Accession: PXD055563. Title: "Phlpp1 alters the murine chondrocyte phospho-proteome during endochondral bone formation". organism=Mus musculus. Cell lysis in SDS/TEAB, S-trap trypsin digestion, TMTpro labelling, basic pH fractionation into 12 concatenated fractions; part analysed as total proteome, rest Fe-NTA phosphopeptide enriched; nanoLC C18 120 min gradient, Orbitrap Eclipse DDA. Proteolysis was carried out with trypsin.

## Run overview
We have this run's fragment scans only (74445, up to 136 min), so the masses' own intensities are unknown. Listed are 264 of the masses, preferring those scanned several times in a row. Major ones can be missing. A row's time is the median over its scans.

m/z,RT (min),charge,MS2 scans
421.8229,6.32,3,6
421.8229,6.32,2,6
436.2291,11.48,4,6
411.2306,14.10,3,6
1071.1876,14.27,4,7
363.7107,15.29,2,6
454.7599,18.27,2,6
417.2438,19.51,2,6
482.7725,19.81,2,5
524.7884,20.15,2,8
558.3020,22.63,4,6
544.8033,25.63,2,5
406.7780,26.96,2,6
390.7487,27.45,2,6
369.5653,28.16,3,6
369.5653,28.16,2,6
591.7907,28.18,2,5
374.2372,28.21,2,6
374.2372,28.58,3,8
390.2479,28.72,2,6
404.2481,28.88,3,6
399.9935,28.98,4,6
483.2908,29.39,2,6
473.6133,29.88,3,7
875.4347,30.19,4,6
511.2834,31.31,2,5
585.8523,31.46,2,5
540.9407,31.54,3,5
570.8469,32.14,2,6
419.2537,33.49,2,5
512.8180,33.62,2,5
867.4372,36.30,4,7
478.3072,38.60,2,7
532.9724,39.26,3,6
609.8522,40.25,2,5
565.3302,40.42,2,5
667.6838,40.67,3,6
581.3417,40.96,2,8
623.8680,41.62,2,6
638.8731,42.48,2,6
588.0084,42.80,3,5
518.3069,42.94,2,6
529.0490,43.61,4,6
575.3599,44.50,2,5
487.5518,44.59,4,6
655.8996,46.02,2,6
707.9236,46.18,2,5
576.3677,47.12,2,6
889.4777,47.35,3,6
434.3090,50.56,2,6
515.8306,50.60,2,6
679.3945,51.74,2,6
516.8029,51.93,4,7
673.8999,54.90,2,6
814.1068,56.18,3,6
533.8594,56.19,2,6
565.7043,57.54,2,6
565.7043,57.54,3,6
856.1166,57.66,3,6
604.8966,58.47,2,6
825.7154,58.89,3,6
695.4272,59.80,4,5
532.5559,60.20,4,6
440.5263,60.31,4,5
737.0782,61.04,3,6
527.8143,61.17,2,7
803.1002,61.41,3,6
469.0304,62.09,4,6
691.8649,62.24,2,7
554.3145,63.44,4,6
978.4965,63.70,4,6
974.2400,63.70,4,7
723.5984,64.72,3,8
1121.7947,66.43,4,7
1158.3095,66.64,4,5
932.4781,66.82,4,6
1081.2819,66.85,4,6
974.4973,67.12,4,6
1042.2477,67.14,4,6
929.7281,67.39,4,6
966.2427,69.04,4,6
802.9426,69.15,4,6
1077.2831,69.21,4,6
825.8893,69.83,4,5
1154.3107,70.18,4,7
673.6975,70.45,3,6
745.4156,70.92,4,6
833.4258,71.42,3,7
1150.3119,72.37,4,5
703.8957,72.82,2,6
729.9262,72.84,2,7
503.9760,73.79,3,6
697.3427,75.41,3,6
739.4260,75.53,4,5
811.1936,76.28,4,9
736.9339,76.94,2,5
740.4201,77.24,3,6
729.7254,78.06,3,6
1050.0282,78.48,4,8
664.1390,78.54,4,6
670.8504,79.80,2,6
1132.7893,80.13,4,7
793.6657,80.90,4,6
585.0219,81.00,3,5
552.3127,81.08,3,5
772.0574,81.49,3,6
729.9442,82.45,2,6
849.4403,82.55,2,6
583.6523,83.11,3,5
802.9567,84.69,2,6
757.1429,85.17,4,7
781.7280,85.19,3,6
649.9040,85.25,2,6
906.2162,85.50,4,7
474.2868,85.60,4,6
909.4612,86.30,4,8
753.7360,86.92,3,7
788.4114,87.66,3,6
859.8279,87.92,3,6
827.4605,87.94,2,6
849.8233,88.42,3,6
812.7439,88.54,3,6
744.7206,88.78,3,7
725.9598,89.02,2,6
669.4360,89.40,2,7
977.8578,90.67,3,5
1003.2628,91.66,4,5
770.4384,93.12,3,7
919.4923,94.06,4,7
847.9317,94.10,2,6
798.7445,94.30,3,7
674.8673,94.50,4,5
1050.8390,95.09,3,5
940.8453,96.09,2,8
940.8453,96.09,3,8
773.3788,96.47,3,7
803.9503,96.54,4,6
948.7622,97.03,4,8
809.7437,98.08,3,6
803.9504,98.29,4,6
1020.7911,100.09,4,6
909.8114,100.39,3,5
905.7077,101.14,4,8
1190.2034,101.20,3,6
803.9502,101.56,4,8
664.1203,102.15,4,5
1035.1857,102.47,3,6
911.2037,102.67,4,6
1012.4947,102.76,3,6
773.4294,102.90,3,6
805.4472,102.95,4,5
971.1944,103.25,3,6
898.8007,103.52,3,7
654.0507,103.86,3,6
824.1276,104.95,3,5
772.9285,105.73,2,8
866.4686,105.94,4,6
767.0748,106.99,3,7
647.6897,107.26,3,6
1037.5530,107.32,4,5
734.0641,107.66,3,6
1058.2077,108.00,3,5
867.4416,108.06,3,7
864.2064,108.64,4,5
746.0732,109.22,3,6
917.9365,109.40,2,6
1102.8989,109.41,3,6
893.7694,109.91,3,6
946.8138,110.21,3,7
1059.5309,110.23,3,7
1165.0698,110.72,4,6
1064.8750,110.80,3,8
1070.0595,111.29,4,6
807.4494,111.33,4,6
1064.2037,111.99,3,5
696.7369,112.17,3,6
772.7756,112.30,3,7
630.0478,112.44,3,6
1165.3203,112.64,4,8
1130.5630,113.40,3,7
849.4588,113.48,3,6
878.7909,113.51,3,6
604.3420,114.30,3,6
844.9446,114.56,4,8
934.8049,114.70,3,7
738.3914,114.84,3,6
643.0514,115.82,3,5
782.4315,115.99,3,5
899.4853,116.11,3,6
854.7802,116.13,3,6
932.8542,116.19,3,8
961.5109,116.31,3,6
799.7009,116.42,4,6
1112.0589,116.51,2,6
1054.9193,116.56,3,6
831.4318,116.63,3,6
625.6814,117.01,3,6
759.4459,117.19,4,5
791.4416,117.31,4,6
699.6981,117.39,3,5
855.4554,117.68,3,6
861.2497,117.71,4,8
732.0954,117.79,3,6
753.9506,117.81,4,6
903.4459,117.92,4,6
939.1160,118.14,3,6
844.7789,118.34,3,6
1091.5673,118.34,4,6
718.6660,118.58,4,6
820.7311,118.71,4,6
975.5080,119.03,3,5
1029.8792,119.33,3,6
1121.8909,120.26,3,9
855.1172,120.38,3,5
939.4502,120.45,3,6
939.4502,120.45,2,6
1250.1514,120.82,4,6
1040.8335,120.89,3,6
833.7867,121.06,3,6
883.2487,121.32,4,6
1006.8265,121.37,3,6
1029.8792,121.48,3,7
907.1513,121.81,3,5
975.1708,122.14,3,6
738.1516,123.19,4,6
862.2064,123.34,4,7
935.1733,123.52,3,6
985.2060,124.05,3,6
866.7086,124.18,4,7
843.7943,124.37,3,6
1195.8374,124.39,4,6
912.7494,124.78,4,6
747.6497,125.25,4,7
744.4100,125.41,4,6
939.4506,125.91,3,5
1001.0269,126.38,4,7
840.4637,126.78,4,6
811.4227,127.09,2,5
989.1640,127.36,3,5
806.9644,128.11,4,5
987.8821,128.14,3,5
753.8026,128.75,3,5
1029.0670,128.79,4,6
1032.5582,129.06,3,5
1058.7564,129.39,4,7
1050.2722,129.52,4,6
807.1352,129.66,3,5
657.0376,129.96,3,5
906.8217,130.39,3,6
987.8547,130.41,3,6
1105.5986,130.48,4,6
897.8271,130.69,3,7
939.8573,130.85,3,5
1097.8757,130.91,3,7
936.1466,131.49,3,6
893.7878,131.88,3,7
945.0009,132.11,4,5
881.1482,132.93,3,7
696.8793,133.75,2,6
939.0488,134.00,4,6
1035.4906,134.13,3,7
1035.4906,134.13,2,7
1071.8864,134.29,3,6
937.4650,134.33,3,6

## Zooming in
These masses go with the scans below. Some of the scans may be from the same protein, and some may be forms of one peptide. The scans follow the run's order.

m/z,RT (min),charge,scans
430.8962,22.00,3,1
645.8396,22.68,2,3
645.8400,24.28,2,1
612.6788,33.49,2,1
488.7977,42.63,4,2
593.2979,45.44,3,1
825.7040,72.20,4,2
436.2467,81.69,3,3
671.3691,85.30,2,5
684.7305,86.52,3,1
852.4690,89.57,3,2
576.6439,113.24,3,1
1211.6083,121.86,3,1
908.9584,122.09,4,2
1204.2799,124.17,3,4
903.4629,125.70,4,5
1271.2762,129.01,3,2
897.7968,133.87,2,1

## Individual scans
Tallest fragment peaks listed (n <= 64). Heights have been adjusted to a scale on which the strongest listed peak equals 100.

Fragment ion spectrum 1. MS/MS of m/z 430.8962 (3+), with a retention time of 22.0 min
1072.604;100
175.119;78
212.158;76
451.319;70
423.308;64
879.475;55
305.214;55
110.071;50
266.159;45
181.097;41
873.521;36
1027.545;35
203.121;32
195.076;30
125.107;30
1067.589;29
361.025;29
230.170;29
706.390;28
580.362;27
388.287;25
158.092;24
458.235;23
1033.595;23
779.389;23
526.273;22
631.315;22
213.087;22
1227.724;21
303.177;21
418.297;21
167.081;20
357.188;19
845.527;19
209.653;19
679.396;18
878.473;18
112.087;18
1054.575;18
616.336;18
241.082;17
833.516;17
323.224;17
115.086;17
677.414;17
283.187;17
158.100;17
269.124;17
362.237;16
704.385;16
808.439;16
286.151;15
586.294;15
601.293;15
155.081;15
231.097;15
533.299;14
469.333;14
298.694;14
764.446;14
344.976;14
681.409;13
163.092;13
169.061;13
Sequences that fit:
- (tmtpro)-GGGGTAGAPGER (high)
Protein: Collagen alpha-3(VI) chain (Col6a3, E9PWQ3)
Identified fragments: y1 = 175.119 | cleaved tag = 305.214 | y3++ = 181.097 | y1-NH3 = 158.092 | y4 = 458.235 | imm. R-NH3 = 112.087 | b5-H2O = 616.336 | b1 = 362.237 | y2-H2O = 286.151 | y6 = 586.294 | b4 = 533.299

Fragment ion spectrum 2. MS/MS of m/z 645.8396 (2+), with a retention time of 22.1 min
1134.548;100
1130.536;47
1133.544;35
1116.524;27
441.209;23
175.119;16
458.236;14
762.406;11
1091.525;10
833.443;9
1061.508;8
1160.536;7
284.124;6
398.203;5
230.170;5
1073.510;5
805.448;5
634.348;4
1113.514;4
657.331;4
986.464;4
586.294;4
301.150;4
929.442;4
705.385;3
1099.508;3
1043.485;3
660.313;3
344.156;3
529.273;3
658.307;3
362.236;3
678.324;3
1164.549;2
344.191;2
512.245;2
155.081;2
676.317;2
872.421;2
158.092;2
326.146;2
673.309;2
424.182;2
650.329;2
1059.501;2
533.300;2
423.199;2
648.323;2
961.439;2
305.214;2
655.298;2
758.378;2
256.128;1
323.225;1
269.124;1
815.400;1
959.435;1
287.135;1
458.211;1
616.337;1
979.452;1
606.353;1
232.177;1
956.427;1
Same neutral mass as scan 1, in a different charge state and at about the same time. The peaks in common include scan 1's b1, b4, y1, y4 and y6.
Sequences that fit:
- (tmtpro)-GGGGTAGAPGER (very high)
Protein: Collagen alpha-3(VI) chain (Col6a3, E9PWQ3)
Identified fragments: y4-NH3 = 441.209 | y1 = 175.119 | y4 = 458.236 | b7 = 762.406 | b8 = 833.443 | internal-PGE = 284.124 | a8 = 805.448 | b5 = 634.348 | y7 = 657.331 | y6 = 586.294 | internal-TAGA = 301.150 | y11 = 929.442 | b6 = 705.385 | y3-NH3 = 344.156 | y5 = 529.273 | b1 = 362.236 | y5-NH3 = 512.245 | y10 = 872.421 | y1-NH3 = 158.092 | b4 = 533.300 | cleaved tag = 305.214 | y8 = 758.378 | y9 = 815.400 | y2-NH3 = 287.135 | b5-H2O = 616.337 | a5 = 606.353

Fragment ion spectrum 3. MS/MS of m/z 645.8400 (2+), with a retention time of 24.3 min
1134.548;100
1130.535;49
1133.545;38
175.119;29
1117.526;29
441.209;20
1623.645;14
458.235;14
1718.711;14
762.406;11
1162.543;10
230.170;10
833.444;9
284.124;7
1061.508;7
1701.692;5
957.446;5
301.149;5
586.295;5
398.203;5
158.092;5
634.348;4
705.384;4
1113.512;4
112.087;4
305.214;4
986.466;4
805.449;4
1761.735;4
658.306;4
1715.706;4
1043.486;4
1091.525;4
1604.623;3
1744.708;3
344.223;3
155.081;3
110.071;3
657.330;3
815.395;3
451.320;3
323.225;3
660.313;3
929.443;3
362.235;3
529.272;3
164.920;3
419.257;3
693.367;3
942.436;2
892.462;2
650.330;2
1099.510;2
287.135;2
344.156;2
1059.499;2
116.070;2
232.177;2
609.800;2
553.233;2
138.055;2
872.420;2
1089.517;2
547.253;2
The same precursor as scan 2, but 2 min later. Shared peaks include scan 2's y1, y4, y5, y6, y7, y9, y10 and y11.
Sequences that fit:
- (tmtpro)-GGGGTAGAPGER (very high)
Protein: Collagen alpha-3(VI) chain (Col6a3, E9PWQ3)
Identified fragments: y1 = 175.119 | y4-NH3 = 441.209 | y4 = 458.235 | b7 = 762.406 | b8 = 833.444 | internal-PGE = 284.124 | internal-TAGA = 301.149 | y6 = 586.295 | y1-NH3 = 158.092 | b5 = 634.348 | b6 = 705.384 | imm. R-NH3 = 112.087 | cleaved tag = 305.214 | a8 = 805.449 | y7 = 657.330 | y9 = 815.395 | y11 = 929.443 | b1 = 362.235 | y5 = 529.272 | b2 = 419.257 | y2-NH3 = 287.135 | y3-NH3 = 344.156 | y10 = 872.420

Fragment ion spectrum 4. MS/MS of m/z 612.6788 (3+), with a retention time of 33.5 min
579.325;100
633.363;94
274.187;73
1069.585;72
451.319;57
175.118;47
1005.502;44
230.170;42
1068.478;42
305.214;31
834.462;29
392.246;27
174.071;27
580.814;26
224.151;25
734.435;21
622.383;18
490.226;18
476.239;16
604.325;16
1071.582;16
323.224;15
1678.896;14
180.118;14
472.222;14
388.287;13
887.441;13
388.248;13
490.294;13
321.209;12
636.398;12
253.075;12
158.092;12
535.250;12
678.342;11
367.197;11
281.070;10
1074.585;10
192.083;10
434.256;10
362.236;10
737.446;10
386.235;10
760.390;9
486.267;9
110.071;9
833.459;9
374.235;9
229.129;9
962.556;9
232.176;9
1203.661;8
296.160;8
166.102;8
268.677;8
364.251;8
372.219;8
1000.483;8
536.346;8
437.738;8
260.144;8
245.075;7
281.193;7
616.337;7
Sequences that fit:
- (tmtpro)-RGN(deam)SGPPGATGQK(tmtpro) (very high)
Protein: Collagen alpha-3(VI) chain (Col6a3, E9PWQ3)
Identified fragments: b3 = 633.363 | y1 = 451.319 | cleaved tag = 305.214 | y3 = 636.398 | y4 = 737.446 | b5-NH3 = 760.390 | b7++ = 486.267 | y7 = 962.556 | y10 = 1203.661 | b6++ = 437.738 | b3-NH3 = 616.337

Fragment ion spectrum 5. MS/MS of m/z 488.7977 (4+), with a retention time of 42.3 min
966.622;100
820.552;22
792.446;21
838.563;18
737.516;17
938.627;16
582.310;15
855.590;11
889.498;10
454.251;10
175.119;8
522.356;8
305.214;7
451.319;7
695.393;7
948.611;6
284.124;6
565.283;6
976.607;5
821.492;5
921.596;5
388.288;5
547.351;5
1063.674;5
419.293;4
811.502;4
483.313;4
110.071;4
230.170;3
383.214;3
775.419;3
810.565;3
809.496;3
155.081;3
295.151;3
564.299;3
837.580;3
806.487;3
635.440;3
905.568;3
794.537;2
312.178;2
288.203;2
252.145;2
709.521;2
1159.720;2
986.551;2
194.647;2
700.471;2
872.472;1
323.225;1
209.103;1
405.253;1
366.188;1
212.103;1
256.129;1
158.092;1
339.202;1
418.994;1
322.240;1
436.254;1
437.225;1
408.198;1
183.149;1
Sequences that fit:
- (tmtpro)-K(tmtpro)TQPPPLQAAHR (very high)
Protein: Collagen alpha-3(VI) chain (Col6a3, E9PWQ3)
Identified fragments: b3 = 966.622 | b2-H2O = 820.552 | y7 = 792.446 | b2 = 838.563 | b1 = 737.516 | a3 = 938.627 | y5 = 582.310 | y8 = 889.498 | y4 = 454.251 | y1 = 175.119 | cleaved tag = 305.214 | y6 = 695.393 | b3-H2O = 948.611 | y5-NH3 = 565.283 | b4 = 1063.674 | imm. H = 110.071 | y3 = 383.214 | y7-NH3 = 775.419 | a2 = 810.565 | y2-NH3 = 295.151 | y2 = 312.178 | a1 = 709.521 | y9 = 986.551 | y8-NH3 = 872.472 | internal-AH = 209.103 | y3-NH3 = 366.188 | y1-NH3 = 158.092 | internal-PLQ = 339.202 | internal-PPLQ = 436.254 | y4-NH3 = 437.225 | internal-QAAH = 408.198

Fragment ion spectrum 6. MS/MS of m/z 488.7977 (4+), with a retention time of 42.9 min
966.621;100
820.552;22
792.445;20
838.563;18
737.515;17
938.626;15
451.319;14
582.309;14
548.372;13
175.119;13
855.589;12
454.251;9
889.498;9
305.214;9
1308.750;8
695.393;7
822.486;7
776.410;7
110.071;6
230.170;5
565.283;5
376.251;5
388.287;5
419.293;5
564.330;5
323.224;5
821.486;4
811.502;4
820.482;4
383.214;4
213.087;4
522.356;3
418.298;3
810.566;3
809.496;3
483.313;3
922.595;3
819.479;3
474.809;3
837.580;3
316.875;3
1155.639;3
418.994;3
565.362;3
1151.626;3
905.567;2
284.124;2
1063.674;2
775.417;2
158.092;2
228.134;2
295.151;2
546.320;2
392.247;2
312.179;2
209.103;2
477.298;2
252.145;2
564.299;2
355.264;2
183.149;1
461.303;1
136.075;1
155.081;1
Same precursor as scan 5. Shared peaks include that scan's y1, y2, y3, y4, y5, y6, y7 and y8.
Sequences that fit:
- (tmtpro)-K(tmtpro)TQPPPLQAAHR (very high)
Protein: Collagen alpha-3(VI) chain (Col6a3, E9PWQ3)
Identified fragments: b3 = 966.621 | b2-H2O = 820.552 | y7 = 792.445 | b2 = 838.563 | b1 = 737.515 | a3 = 938.626 | y5 = 582.309 | y1 = 175.119 | y4 = 454.251 | y8 = 889.498 | cleaved tag = 305.214 | y6 = 695.393 | imm. H = 110.071 | y5-NH3 = 565.283 | y3 = 383.214 | a2 = 810.566 | b3-H2O++ = 474.809 | b4 = 1063.674 | y7-NH3 = 775.417 | y1-NH3 = 158.092 | y2-NH3 = 295.151 | y2 = 312.179 | internal-AH = 209.103

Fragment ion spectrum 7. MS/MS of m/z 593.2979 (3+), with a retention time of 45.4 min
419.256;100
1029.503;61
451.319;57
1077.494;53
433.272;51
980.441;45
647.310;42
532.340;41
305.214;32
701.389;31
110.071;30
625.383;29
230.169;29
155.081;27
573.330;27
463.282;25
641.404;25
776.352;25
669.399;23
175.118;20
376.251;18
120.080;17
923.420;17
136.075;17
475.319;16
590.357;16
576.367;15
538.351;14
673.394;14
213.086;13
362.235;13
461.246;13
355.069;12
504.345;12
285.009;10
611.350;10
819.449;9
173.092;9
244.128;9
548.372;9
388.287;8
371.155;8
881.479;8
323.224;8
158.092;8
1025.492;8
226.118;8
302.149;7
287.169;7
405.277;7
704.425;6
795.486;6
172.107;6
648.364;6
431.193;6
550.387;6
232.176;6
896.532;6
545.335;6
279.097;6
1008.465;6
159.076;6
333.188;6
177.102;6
Sequences that fit:
- (tmtpro)-GGPGQPGFEGEQGTR (very high)
Protein: Collagen alpha-3(VI) chain (Col6a3, E9PWQ3)
Identified fragments: b2 = 419.256 | y10 = 1077.494 | y9 = 980.441 | y6 = 647.310 | cleaved tag = 305.214 | b5 = 701.389 | b4 = 573.330 | y7 = 776.352 | y1 = 175.118 | imm. F = 120.080 | y8 = 923.420 | a5 = 673.394 | b1 = 362.235 | y4 = 461.246 | y1-NH3 = 158.092 | internal-PGF = 302.149 | internal-PGFE = 431.193 | a4 = 545.335 | y3 = 333.188

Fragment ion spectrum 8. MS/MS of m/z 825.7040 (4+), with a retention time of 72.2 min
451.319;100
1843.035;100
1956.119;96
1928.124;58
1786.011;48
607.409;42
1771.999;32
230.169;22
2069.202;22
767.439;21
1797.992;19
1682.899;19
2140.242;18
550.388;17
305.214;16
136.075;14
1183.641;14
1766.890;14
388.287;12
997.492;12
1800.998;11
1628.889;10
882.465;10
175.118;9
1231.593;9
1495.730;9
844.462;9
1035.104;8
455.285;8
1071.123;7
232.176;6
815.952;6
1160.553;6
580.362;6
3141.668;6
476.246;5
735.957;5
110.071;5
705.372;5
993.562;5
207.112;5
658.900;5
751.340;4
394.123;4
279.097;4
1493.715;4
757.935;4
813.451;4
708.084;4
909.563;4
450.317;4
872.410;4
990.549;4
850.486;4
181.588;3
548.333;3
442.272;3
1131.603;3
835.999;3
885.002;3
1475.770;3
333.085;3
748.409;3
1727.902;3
Sequences that fit:
- (tmtpro)-GK(tmtpro)DK(tmtpro)EAEDGIIAYDDC(cam)GVK(tmtpro) (very high)
Protein: Cold shock domain-containing protein E1 (Csde1, Q91W50)
Identified fragments: y1 = 451.319 | b9 = 1843.035 | b10 = 1956.119 | a10 = 1928.124 | b8 = 1786.011 | y3 = 607.409 | b11 = 2069.202 | y4 = 767.439 | b12 = 2140.242 | y2 = 550.388 | cleaved tag = 305.214 | imm. Y = 136.075 | y6 = 997.492 | y5 = 882.465 | y8 = 1231.593 | b11++ = 1035.104 | b3++ = 455.285 | y7 = 1160.553 | b5++ = 735.957 | internal-YDD = 394.123 | internal-YD = 279.097 | b3 = 909.563 | internal-K(tmtpro)D = 548.333 | b7++ = 835.999 | b8-NH3++ = 885.002 | internal-DC(cam)G = 333.085

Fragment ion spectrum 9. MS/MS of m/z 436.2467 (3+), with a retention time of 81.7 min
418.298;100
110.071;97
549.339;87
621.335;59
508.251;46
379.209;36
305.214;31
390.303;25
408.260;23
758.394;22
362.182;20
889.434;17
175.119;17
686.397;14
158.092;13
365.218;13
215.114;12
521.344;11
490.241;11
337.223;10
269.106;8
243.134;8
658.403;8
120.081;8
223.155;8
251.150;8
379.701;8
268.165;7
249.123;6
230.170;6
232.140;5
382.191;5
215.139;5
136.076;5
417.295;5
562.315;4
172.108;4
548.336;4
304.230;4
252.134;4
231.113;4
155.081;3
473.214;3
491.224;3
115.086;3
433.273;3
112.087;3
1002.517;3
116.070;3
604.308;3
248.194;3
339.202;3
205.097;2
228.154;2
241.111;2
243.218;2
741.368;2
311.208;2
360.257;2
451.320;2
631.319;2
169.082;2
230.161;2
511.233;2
Sequences that fit:
- (tmtpro)-LMHLEFGR (very high)
Protein: Collagen alpha-3(VI) chain (Col6a3, E9PWQ3)
Identified fragments: b1 = 418.298 | imm. H = 110.071 | b2 = 549.339 | y5 = 621.335 | y4 = 508.251 | y3 = 379.209 | cleaved tag = 305.214 | a1 = 390.303 | y6 = 758.394 | y3-NH3 = 362.182 | y7 = 889.434 | y1 = 175.119 | b3 = 686.397 | y1-NH3 = 158.092 | y2-NH3 = 215.114 | a2 = 521.344 | y4-H2O = 490.241 | internal-MH = 269.106 | internal-LE = 243.134 | a3 = 658.403 | imm. F = 120.081 | internal-HL-CO = 223.155 | internal-HL = 251.150 | y6++ = 379.701 | y2 = 232.140 | internal-MHL = 382.191 | internal-LE-CO = 215.139 | y4-NH3 = 491.224 | imm. R-NH3 = 112.087 | y5-NH3 = 604.308 | internal-FG = 205.097 | internal-MH-CO = 241.111 | y6-NH3 = 741.368 | internal-MHLE = 511.233

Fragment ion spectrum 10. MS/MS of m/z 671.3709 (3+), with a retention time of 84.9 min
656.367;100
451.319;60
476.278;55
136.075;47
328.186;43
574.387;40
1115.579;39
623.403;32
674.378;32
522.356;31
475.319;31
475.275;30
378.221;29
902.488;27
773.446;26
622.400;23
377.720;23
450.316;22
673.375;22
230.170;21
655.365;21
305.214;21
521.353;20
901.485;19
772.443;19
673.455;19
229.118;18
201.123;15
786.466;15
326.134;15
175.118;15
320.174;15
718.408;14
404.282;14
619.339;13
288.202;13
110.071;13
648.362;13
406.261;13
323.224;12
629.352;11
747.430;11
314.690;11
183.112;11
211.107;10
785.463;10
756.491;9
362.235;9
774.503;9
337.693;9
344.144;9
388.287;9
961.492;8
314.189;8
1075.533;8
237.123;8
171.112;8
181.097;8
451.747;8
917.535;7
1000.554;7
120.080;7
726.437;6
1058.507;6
Sequences that fit:
- (tmtpro)-VAVVTYNNEVTTEIR (very high)
Protein: Collagen alpha-3(VI) chain (Col6a3, E9PWQ3)
Identified fragments: imm. Y = 136.075 | b3 = 574.387 | b2 = 475.319 | cleaved tag = 305.214 | b4 = 673.455 | y1 = 175.118 | y6 = 718.408 | b1 = 404.282 | y5 = 619.339 | y2 = 288.202 | b5-H2O = 756.491 | b5 = 774.503 | y8 = 961.492 | y9 = 1075.533 | y9-NH3 = 1058.507

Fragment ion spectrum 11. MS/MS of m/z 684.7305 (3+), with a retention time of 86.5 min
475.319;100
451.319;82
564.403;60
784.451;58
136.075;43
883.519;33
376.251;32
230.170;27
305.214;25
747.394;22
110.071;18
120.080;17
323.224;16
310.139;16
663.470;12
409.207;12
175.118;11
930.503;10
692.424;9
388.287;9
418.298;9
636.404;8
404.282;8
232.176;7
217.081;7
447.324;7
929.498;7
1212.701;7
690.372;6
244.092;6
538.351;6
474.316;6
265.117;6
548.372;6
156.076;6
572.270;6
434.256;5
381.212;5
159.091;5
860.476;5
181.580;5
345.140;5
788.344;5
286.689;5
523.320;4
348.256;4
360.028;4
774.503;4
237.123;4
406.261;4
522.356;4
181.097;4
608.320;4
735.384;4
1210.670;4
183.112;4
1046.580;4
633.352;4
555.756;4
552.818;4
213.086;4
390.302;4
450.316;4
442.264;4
Sequences that fit:
- (tmtpro)-GLPGSSGEK(tmtpro)GSPGRR via the M+2 peak (low)
- (tmtpro)-EAGAGGLSIAVEGPSK(tmtpro) via the M+1 peak (very low)
The evidence is split between these peptides.
Protein: Collagen alpha-3(VI) chain (Col6a3, E9PWQ3), if the peptide is right
Identified fragments (top candidate): b2 = 475.319 | cleaved tag = 305.214 | y1 = 175.118 | a2 = 447.324 | b7 = 860.476

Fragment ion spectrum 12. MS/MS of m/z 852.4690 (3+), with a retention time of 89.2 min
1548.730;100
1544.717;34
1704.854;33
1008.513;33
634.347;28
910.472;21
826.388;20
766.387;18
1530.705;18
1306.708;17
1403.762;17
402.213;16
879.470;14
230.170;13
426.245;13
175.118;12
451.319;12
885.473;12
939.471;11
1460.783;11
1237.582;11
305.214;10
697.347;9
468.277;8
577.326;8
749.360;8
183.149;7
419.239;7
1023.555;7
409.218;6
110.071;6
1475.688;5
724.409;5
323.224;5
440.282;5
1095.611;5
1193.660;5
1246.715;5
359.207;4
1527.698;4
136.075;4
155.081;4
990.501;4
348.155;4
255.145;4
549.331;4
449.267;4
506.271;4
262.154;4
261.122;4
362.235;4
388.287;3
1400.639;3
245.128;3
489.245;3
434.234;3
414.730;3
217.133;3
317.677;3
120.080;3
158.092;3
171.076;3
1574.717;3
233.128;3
Sequences that fit:
- (tmtpro)-GSQGPPGPIGPP(ox)GLIGEQGIPGPR (moderate)
Protein: Collagen alpha-3(VI) chain (Col6a3, E9PWQ3), if the peptide is right
Identified fragments: b4 = 634.347 | y9 = 910.472 | y13 = 1306.708 | y14 = 1403.762 | y4 = 426.245 | y1 = 175.118 | b7 = 885.473 | y15 = 1460.783 | cleaved tag = 305.214 | b3 = 577.326 | y10 = 1023.555 | y4-NH3 = 409.218 | y7 = 724.409 | b9 = 1095.611 | y12 = 1193.660 | y2-NH3 = 255.145 | a3 = 549.331 | b2 = 449.267 | b1 = 362.235 | y1-NH3 = 158.092

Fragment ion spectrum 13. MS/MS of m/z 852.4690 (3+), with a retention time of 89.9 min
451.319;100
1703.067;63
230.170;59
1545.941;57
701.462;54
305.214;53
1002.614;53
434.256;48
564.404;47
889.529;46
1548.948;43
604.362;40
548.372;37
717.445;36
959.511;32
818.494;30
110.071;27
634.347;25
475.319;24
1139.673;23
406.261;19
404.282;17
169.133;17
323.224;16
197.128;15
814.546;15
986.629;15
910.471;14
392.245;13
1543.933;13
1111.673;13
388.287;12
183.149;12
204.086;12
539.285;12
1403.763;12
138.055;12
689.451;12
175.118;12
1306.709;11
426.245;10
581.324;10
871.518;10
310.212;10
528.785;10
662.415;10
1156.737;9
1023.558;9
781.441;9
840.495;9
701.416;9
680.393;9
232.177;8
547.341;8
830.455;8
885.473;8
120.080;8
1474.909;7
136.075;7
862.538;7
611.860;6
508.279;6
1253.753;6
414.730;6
Sequences that fit:
- (tmtpro)-GSQGPPGPIGPP(ox)GLIGEQGIPGPR (very low)
Protein: Collagen alpha-3(VI) chain (Col6a3, E9PWQ3), if the peptide is right
Identified fragments: cleaved tag = 305.214 | b4 = 634.347 | y9 = 910.471 | y14 = 1403.763 | y1 = 175.118 | y13 = 1306.709 | y4 = 426.245 | y10 = 1023.558 | b7 = 885.473

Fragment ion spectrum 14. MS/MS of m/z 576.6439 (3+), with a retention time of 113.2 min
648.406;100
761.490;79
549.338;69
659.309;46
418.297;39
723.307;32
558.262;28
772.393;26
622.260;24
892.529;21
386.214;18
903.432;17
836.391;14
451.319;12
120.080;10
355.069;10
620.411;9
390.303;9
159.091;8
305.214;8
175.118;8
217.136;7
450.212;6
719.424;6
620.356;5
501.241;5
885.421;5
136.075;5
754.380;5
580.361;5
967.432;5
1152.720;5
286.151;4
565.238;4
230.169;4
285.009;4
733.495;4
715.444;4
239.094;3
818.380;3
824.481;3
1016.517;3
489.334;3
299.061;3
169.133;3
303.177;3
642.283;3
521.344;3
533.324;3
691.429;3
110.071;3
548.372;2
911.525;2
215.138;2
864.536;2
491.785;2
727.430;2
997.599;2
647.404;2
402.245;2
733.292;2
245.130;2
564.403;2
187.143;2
Sequences that fit:
- (tmtpro)-IMVLMLTGDM(ox)QR (very high)
Protein: Collagen alpha-3(VI) chain (Col6a3, E9PWQ3)
Identified fragments: b3 = 648.406 | b4 = 761.490 | b2 = 549.338 | y6-CH4SO = 659.309 | b1 = 418.297 | y6 = 723.307 | y5-CH4SO = 558.262 | y7-CH4SO = 772.393 | y5 = 622.260 | b5 = 892.529 | y3-CH4SO = 386.214 | y8-CH4SO = 903.432 | y7 = 836.391 | a3 = 620.411 | a1 = 390.303 | cleaved tag = 305.214 | y1 = 175.118 | internal-LM-CO = 217.136 | y3 = 450.212 | y4-CH4SO = 501.241 | y8 = 967.432 | y2-NH3 = 286.151 | y4 = 565.238 | a4 = 733.495 | y7-H2O = 818.380 | y9-CH4SO = 1016.517 | y2 = 303.177 | a2 = 521.344 | internal-LT = 215.138 | a5 = 864.536 | internal-LM = 245.130 | internal-LT-CO = 187.143

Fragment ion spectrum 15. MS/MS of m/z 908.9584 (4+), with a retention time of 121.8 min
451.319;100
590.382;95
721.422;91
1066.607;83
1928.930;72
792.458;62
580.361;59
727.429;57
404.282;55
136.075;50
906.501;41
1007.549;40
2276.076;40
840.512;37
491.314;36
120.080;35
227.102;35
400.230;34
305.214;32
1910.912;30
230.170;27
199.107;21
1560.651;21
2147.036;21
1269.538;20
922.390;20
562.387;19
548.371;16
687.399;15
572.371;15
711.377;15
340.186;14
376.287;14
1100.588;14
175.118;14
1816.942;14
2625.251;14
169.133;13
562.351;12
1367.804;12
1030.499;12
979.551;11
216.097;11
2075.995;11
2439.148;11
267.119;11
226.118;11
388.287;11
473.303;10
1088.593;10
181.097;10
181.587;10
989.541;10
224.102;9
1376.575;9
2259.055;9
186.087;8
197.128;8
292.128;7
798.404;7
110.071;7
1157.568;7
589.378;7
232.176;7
Sequences that fit:
- (tmtpro)-VSVMANTPSGPVEAFDFAEYQPELFEK(tmtpro), carrying a sodium ion in place of a proton (+21.982 Da) at an undetermined site (high)
Protein: Collagen alpha-3(VI) chain (Col6a3, E9PWQ3)
Identified fragments: y1 = 451.319 | b3 = 590.382 | b4 = 721.422 | y6 = 1066.607 | b16 = 1928.930 | b5 = 792.458 | y2 = 580.361 | y3 = 727.429 | b1 = 404.282 | imm. Y = 136.075 | b6 = 906.501 | b7 = 1007.549 | b19 = 2276.076 | y4 = 840.512 | b2 = 491.314 | imm. F = 120.080 | internal-PE = 227.102 | cleaved tag = 305.214 | b16-H2O = 1910.912 | internal-TP = 199.107 | b18 = 2147.036 | a3 = 562.387 | b3-H2O = 572.371 | internal-PEL = 340.186 | a1 = 376.287 | internal-PV-CO = 169.133 | y2-H2O = 562.351 | a7 = 979.551 | internal-NT = 216.097 | b17 = 2075.995 | b20 = 2439.148 | internal-QP = 226.118 | b2-H2O = 473.303 | internal-TP-H2O = 181.097 | b7-H2O = 989.541 | b19-NH3 = 2259.055 | internal-AN = 186.087 | internal-PV = 197.128 | internal-YQ = 292.128

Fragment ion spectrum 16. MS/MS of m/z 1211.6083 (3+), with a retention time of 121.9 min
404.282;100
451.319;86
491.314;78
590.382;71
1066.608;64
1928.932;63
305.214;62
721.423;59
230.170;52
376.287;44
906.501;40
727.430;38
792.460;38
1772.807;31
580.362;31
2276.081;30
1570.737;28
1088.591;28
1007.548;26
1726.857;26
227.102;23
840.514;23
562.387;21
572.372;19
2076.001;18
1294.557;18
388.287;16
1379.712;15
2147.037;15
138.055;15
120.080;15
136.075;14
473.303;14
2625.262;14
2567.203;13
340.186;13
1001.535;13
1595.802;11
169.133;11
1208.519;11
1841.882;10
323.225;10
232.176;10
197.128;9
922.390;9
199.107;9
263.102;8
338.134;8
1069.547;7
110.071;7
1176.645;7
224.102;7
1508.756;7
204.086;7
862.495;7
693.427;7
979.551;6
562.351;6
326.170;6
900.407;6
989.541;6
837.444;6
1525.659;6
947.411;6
Same neutral mass as scan 15, in a different charge state and at about the same time. A modification may sit on another residue here, which would move the fragments between the two sites. Shared peaks include scan 15's b17, b18, b19, y1, y2, y3, y4 and y6.
Sequences that fit:
- (tmtpro)-VSVMANTPSGPVEAFDFAEYQPELFEK(tmtpro) + a sodium ion in place of a proton (+21.982 Da) (site open) (high)
Protein: Collagen alpha-3(VI) chain (Col6a3, E9PWQ3)
Identified fragments: b1 = 404.282 | y1 = 451.319 | b2 = 491.314 | b3 = 590.382 | y6 = 1066.608 | b16 = 1928.932 | cleaved tag = 305.214 | b4 = 721.423 | a1 = 376.287 | b6 = 906.501 | y3 = 727.430 | b5 = 792.460 | y2 = 580.362 | b19 = 2276.081 | b7 = 1007.548 | internal-PE = 227.102 | y4 = 840.514 | a3 = 562.387 | b3-H2O = 572.372 | b17 = 2076.001 | b18 = 2147.037 | imm. F = 120.080 | imm. Y = 136.075 | b2-H2O = 473.303 | b21 = 2567.203 | internal-PEL = 340.186 | internal-PV-CO = 169.133 | y12 = 1841.882 | internal-PV = 197.128 | internal-TP = 199.107 | a4 = 693.427 | a7 = 979.551 | y2-H2O = 562.351 | internal-PVE = 326.170 | b7-H2O = 989.541

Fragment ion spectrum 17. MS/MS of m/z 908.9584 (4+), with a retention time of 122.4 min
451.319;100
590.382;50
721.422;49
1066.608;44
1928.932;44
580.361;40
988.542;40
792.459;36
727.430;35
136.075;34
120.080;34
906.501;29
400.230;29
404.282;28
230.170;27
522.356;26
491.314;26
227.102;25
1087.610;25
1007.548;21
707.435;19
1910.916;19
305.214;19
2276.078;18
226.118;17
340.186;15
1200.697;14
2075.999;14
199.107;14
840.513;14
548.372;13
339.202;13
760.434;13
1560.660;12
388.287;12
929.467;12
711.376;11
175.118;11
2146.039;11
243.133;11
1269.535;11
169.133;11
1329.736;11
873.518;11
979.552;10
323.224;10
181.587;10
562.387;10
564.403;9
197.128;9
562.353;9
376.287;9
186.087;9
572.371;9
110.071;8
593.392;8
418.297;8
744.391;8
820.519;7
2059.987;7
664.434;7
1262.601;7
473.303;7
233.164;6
The same precursor as scan 15. The peaks in common include scan 15's b16, b17, b19, y1, y2, y3, y4 and y6.
Sequences that fit:
- (tmtpro)-VSVMANTPSGPVEAFDFAEYQPELFEK(tmtpro) + a sodium ion in place of a proton (+21.982 Da) (site open) (high)
Protein: Collagen alpha-3(VI) chain (Col6a3, E9PWQ3)
Identified fragments: y1 = 451.319 | b3 = 590.382 | b4 = 721.422 | y6 = 1066.608 | b16 = 1928.932 | y2 = 580.361 | b5 = 792.459 | y3 = 727.430 | imm. Y = 136.075 | imm. F = 120.080 | b6 = 906.501 | b1 = 404.282 | b2 = 491.314 | internal-PE = 227.102 | b7 = 1007.548 | b16-H2O = 1910.916 | cleaved tag = 305.214 | b19 = 2276.078 | internal-QP = 226.118 | internal-PEL = 340.186 | b17 = 2075.999 | internal-TP = 199.107 | y4 = 840.513 | internal-EL = 243.133 | internal-PV-CO = 169.133 | a7 = 979.552 | a3 = 562.387 | internal-PV = 197.128 | y2-H2O = 562.353 | a1 = 376.287 | internal-AN = 186.087 | b3-H2O = 572.371 | b2-H2O = 473.303

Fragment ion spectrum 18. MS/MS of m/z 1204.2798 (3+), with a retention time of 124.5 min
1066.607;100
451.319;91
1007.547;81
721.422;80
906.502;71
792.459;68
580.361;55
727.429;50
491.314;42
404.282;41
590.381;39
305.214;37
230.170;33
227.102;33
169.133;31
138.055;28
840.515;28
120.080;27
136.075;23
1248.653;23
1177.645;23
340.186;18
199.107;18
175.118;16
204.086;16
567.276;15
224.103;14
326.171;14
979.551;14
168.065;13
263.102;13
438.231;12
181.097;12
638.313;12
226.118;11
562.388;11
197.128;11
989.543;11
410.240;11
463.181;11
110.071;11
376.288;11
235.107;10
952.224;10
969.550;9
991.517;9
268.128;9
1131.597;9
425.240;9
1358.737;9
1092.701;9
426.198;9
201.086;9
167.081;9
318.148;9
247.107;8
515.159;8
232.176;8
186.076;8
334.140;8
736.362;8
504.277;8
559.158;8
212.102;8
Against scan 16, this peptide measures about 21.99 Da lighter. Recurring here: that scan's b5, b6, b7, y1, y2, y3, y4 and y6.
Sequences that fit:
- (tmtpro)-VSVMANTPSGPVEAFDFAEYQPELFEK(tmtpro) (very high)
Protein: Collagen alpha-3(VI) chain (Col6a3, E9PWQ3)
Identified fragments: y6 = 1066.607 | y1 = 451.319 | b7 = 1007.547 | b4 = 721.422 | b6 = 906.502 | b5 = 792.459 | y2 = 580.361 | y3 = 727.429 | b2 = 491.314 | b1 = 404.282 | b3 = 590.381 | cleaved tag = 305.214 | internal-PE = 227.102 | internal-PV-CO = 169.133 | y4 = 840.515 | imm. F = 120.080 | imm. Y = 136.075 | b10 = 1248.653 | y7-NH3 = 1177.645 | internal-PEL = 340.186 | internal-TP = 199.107 | internal-PSGPVE = 567.276 | internal-PVE = 326.171 | a7 = 979.551 | internal-FD = 263.102 | internal-PSGPV = 438.231 | internal-TP-H2O = 181.097 | internal-QP = 226.118 | a3 = 562.388 | internal-PV = 197.128 | b7-H2O = 989.543 | internal-EAFD = 463.181 | a1 = 376.288 | internal-FD-CO = 235.107 | y5 = 969.550 | internal-EA = 201.086 | internal-SVM = 318.148 | internal-AFD = 334.140

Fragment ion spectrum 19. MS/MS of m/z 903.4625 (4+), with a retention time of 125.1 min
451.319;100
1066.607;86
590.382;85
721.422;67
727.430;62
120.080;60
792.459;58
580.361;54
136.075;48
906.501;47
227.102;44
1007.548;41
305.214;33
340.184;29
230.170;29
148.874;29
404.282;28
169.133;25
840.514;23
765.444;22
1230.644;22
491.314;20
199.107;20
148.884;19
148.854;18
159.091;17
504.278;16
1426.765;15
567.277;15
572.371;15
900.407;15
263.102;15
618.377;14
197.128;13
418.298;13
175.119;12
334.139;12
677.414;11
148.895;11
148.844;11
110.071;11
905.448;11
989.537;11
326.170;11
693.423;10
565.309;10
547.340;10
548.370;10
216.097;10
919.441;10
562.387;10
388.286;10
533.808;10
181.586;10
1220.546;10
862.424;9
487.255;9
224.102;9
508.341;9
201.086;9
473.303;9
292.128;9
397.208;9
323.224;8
The same neutral mass as scan 18, in a different charge state. The peaks in common include that scan's b5, b6, b7, y1, y2, y3, y4 and y6.
Sequences that fit:
- (tmtpro)-VSVMANTPSGPVEAFDFAEYQPELFEK(tmtpro) (high)
Protein: Collagen alpha-3(VI) chain (Col6a3, E9PWQ3)
Identified fragments: y1 = 451.319 | y6 = 1066.607 | b3 = 590.382 | b4 = 721.422 | y3 = 727.430 | imm. F = 120.080 | b5 = 792.459 | y2 = 580.361 | imm. Y = 136.075 | b6 = 906.501 | internal-PE = 227.102 | b7 = 1007.548 | cleaved tag = 305.214 | internal-PEL = 340.184 | b1 = 404.282 | internal-PV-CO = 169.133 | y4 = 840.514 | b10-H2O = 1230.644 | b2 = 491.314 | internal-TP = 199.107 | b12-H2O = 1426.765 | internal-PSGPVE = 567.277 | b3-H2O = 572.371 | internal-FD = 263.102 | internal-PV = 197.128 | internal-AFD = 334.139 | b7-H2O = 989.537 | internal-PVE = 326.170 | a4 = 693.423 | internal-NT = 216.097 | a3 = 562.387 | y6++ = 533.808 | internal-PELF = 487.255 | internal-EA = 201.086 | b2-H2O = 473.303 | internal-YQ = 292.128 | internal-PVEA = 397.208

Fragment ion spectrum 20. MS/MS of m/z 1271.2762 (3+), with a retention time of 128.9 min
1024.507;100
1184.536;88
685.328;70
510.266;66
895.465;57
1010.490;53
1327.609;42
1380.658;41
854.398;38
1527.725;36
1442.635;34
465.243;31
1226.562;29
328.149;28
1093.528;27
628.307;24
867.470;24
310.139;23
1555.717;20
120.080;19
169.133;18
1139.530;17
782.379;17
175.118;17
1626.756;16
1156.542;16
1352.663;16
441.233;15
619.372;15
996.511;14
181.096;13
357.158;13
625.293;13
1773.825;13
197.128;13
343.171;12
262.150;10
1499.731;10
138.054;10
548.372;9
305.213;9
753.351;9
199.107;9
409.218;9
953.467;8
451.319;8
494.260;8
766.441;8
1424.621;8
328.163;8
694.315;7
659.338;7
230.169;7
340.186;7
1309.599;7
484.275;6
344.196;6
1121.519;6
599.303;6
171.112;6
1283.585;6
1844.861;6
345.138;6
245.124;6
Sequences that fit:
- (tmtpro)-C(cam)YGPLEC(cam)PVFPTELAFALDTSEGVTQDTFSR (very high)
Protein: Collagen alpha-3(VI) chain (Col6a3, E9PWQ3)
Identified fragments: b6 = 1024.507 | b7 = 1184.536 | b3 = 685.328 | y4 = 510.266 | b5 = 895.465 | y9 = 1010.490 | y12 = 1327.609 | b9 = 1380.658 | y7 = 854.398 | b10 = 1527.725 | y13 = 1442.635 | b1 = 465.243 | y11 = 1226.562 | internal-PTE = 328.149 | b2 = 628.307 | a5 = 867.470 | internal-PTE-H2O = 310.139 | y14 = 1555.717 | imm. F = 120.080 | internal-PV-CO = 169.133 | y10 = 1139.530 | b4 = 782.379 | y1 = 175.118 | y15 = 1626.756 | a7 = 1156.542 | a9 = 1352.663 | internal-PTEL = 441.233 | a6 = 996.511 | internal-PT-H2O = 181.096 | internal-C(cam)PV = 357.158 | y5 = 625.293 | y16 = 1773.825 | internal-PV = 197.128 | y2 = 262.150 | a10 = 1499.731 | cleaved tag = 305.213 | y6 = 753.351 | internal-PT = 199.107 | y3 = 409.218 | y8 = 953.467 | y13-H2O = 1424.621 | internal-PTELAF = 659.338 | internal-PLE = 340.186 | y12-H2O = 1309.599 | internal-PVF = 344.196 | y10-H2O = 1121.519 | internal-PT-CO = 171.112 | y17 = 1844.861 | internal-TQD = 345.138 | y2-NH3 = 245.124

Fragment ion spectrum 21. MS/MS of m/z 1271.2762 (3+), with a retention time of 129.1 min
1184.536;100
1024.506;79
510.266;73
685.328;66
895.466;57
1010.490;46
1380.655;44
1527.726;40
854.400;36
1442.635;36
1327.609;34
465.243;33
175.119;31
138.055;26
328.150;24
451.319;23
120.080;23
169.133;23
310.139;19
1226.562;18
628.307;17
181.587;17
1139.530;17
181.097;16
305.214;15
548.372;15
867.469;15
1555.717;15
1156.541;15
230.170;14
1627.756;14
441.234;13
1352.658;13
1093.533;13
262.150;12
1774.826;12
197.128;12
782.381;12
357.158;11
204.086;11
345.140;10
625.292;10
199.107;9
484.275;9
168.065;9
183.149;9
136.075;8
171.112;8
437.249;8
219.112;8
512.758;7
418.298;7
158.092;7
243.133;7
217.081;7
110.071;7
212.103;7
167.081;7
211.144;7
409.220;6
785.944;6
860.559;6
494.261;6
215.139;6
The same precursor as scan 20 and at about the same time. The peaks in common include that scan's y5, y7, y9, y10, y11, y12, y13 and y14.
Sequences that fit:
- (tmtpro)-C(cam)YGPLEC(cam)PVFPTELAFALDTSEGVTQDTFSR (very high)
Protein: Collagen alpha-3(VI) chain (Col6a3, E9PWQ3)
Identified fragments: b7 = 1184.536 | b6 = 1024.506 | y4 = 510.266 | b3 = 685.328 | b5 = 895.466 | y9 = 1010.490 | b9 = 1380.655 | b10 = 1527.726 | y7 = 854.400 | y13 = 1442.635 | y12 = 1327.609 | b1 = 465.243 | y1 = 175.119 | internal-PTE = 328.150 | imm. F = 120.080 | internal-PV-CO = 169.133 | internal-PTE-H2O = 310.139 | y11 = 1226.562 | b2 = 628.307 | y10 = 1139.530 | internal-PT-H2O = 181.097 | cleaved tag = 305.214 | a5 = 867.469 | y14 = 1555.717 | a7 = 1156.541 | internal-PTEL = 441.234 | a9 = 1352.658 | y2 = 262.150 | internal-PV = 197.128 | b4 = 782.381 | internal-C(cam)PV = 357.158 | internal-TQD = 345.140 | y5 = 625.292 | internal-PT = 199.107 | internal-PL-CO = 183.149 | imm. Y = 136.075 | internal-PT-CO = 171.112 | a1 = 437.249 | internal-AF = 219.112 | y1-NH3 = 158.092 | internal-LE = 243.133 | internal-DT = 217.081 | internal-PL = 211.144 | y3 = 409.220 | internal-LE-CO = 215.139

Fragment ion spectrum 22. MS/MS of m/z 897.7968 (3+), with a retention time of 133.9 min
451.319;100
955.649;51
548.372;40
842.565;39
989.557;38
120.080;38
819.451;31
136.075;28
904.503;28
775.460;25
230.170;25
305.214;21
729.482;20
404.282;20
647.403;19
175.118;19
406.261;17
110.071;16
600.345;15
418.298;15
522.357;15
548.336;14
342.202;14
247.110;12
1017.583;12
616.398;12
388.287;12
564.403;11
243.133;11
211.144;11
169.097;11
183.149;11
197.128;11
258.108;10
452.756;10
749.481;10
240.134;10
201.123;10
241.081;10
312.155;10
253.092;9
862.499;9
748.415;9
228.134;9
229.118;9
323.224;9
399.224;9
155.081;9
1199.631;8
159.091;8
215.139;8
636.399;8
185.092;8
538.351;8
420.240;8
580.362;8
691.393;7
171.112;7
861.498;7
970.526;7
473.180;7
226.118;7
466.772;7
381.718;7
Sequences that fit:
- (tmtpro)-VGSVQELSELSETVLETLHDAM (high)
Protein: Collagen alpha-3(VI) chain (Col6a3, E9PWQ3)
Identified fragments: b6 = 904.503 | b5 = 775.460 | cleaved tag = 305.214 | b1 = 404.282 | b4 = 647.403 | imm. H = 110.071 | b3 = 548.336 | b7 = 1017.583 | y4 = 473.180

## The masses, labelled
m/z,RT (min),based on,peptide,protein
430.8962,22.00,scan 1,(tmtpro)-GGGGTAGAPGER,Col6a3
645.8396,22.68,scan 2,(tmtpro)-GGGGTAGAPGER,Col6a3
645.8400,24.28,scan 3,(tmtpro)-GGGGTAGAPGER,Col6a3
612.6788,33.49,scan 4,(tmtpro)-RGN(deam)SGPPGATGQK(tmtpro),Col6a3
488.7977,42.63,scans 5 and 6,(tmtpro)-K(tmtpro)TQPPPLQAAHR,Col6a3
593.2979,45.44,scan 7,(tmtpro)-GGPGQPGFEGEQGTR,Col6a3
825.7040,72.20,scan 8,(tmtpro)-GK(tmtpro)DK(tmtpro)EAEDGIIAYDDC(cam)GVK(tmtpro),Csde1
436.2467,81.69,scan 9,(tmtpro)-LMHLEFGR,Col6a3
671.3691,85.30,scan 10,(tmtpro)-VAVVTYNNEVTTEIR,Col6a3
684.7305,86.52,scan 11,(tmtpro)-GLPGSSGEK(tmtpro)GSPGRR via the M+2 peak (only a guess),"Col6a3, if the peptide is right"
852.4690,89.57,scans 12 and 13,(tmtpro)-GSQGPPGPIGPP(ox)GLIGEQGIPGPR (uncertain),"Col6a3, if the peptide is right"
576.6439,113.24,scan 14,(tmtpro)-IMVLMLTGDM(ox)QR,Col6a3
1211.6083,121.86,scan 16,(tmtpro)-VSVMANTPSGPVEAFDFAEYQPELFEK(tmtpro) with a sodium ion in place of a proton (+21.982 Da); the site is not settled,Col6a3
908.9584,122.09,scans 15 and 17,"(tmtpro)-VSVMANTPSGPVEAFDFAEYQPELFEK(tmtpro) plus a sodium ion in place of a proton (+21.982 Da), site not determined",Col6a3
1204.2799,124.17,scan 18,(tmtpro)-VSVMANTPSGPVEAFDFAEYQPELFEK(tmtpro),Col6a3
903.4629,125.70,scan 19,(tmtpro)-VSVMANTPSGPVEAFDFAEYQPELFEK(tmtpro),Col6a3
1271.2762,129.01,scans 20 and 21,(tmtpro)-C(cam)YGPLEC(cam)PVFPTELAFALDTSEGVTQDTFSR,Col6a3
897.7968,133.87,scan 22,(tmtpro)-VGSVQELSELSETVLETLHDAM,Col6a3

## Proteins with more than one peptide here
- Scans 1, 2, 3, 4, 5, 6, 7, 9, 10, 14, 15, 16, 17, 18, 19, 20, 21 and 22: 10 peptides of Collagen alpha-3(VI) chain (Col6a3, E9PWQ3). These scans cover residues 1796-1817, 1884-1910, 1988-1995, 2210-2224, 2249-2260, 2340-2352, 2387-2417, 2442-2456, 2735-2746 and 3194-3205 of its 3284 residues. Scans 11, 12 and 13 may belong here too.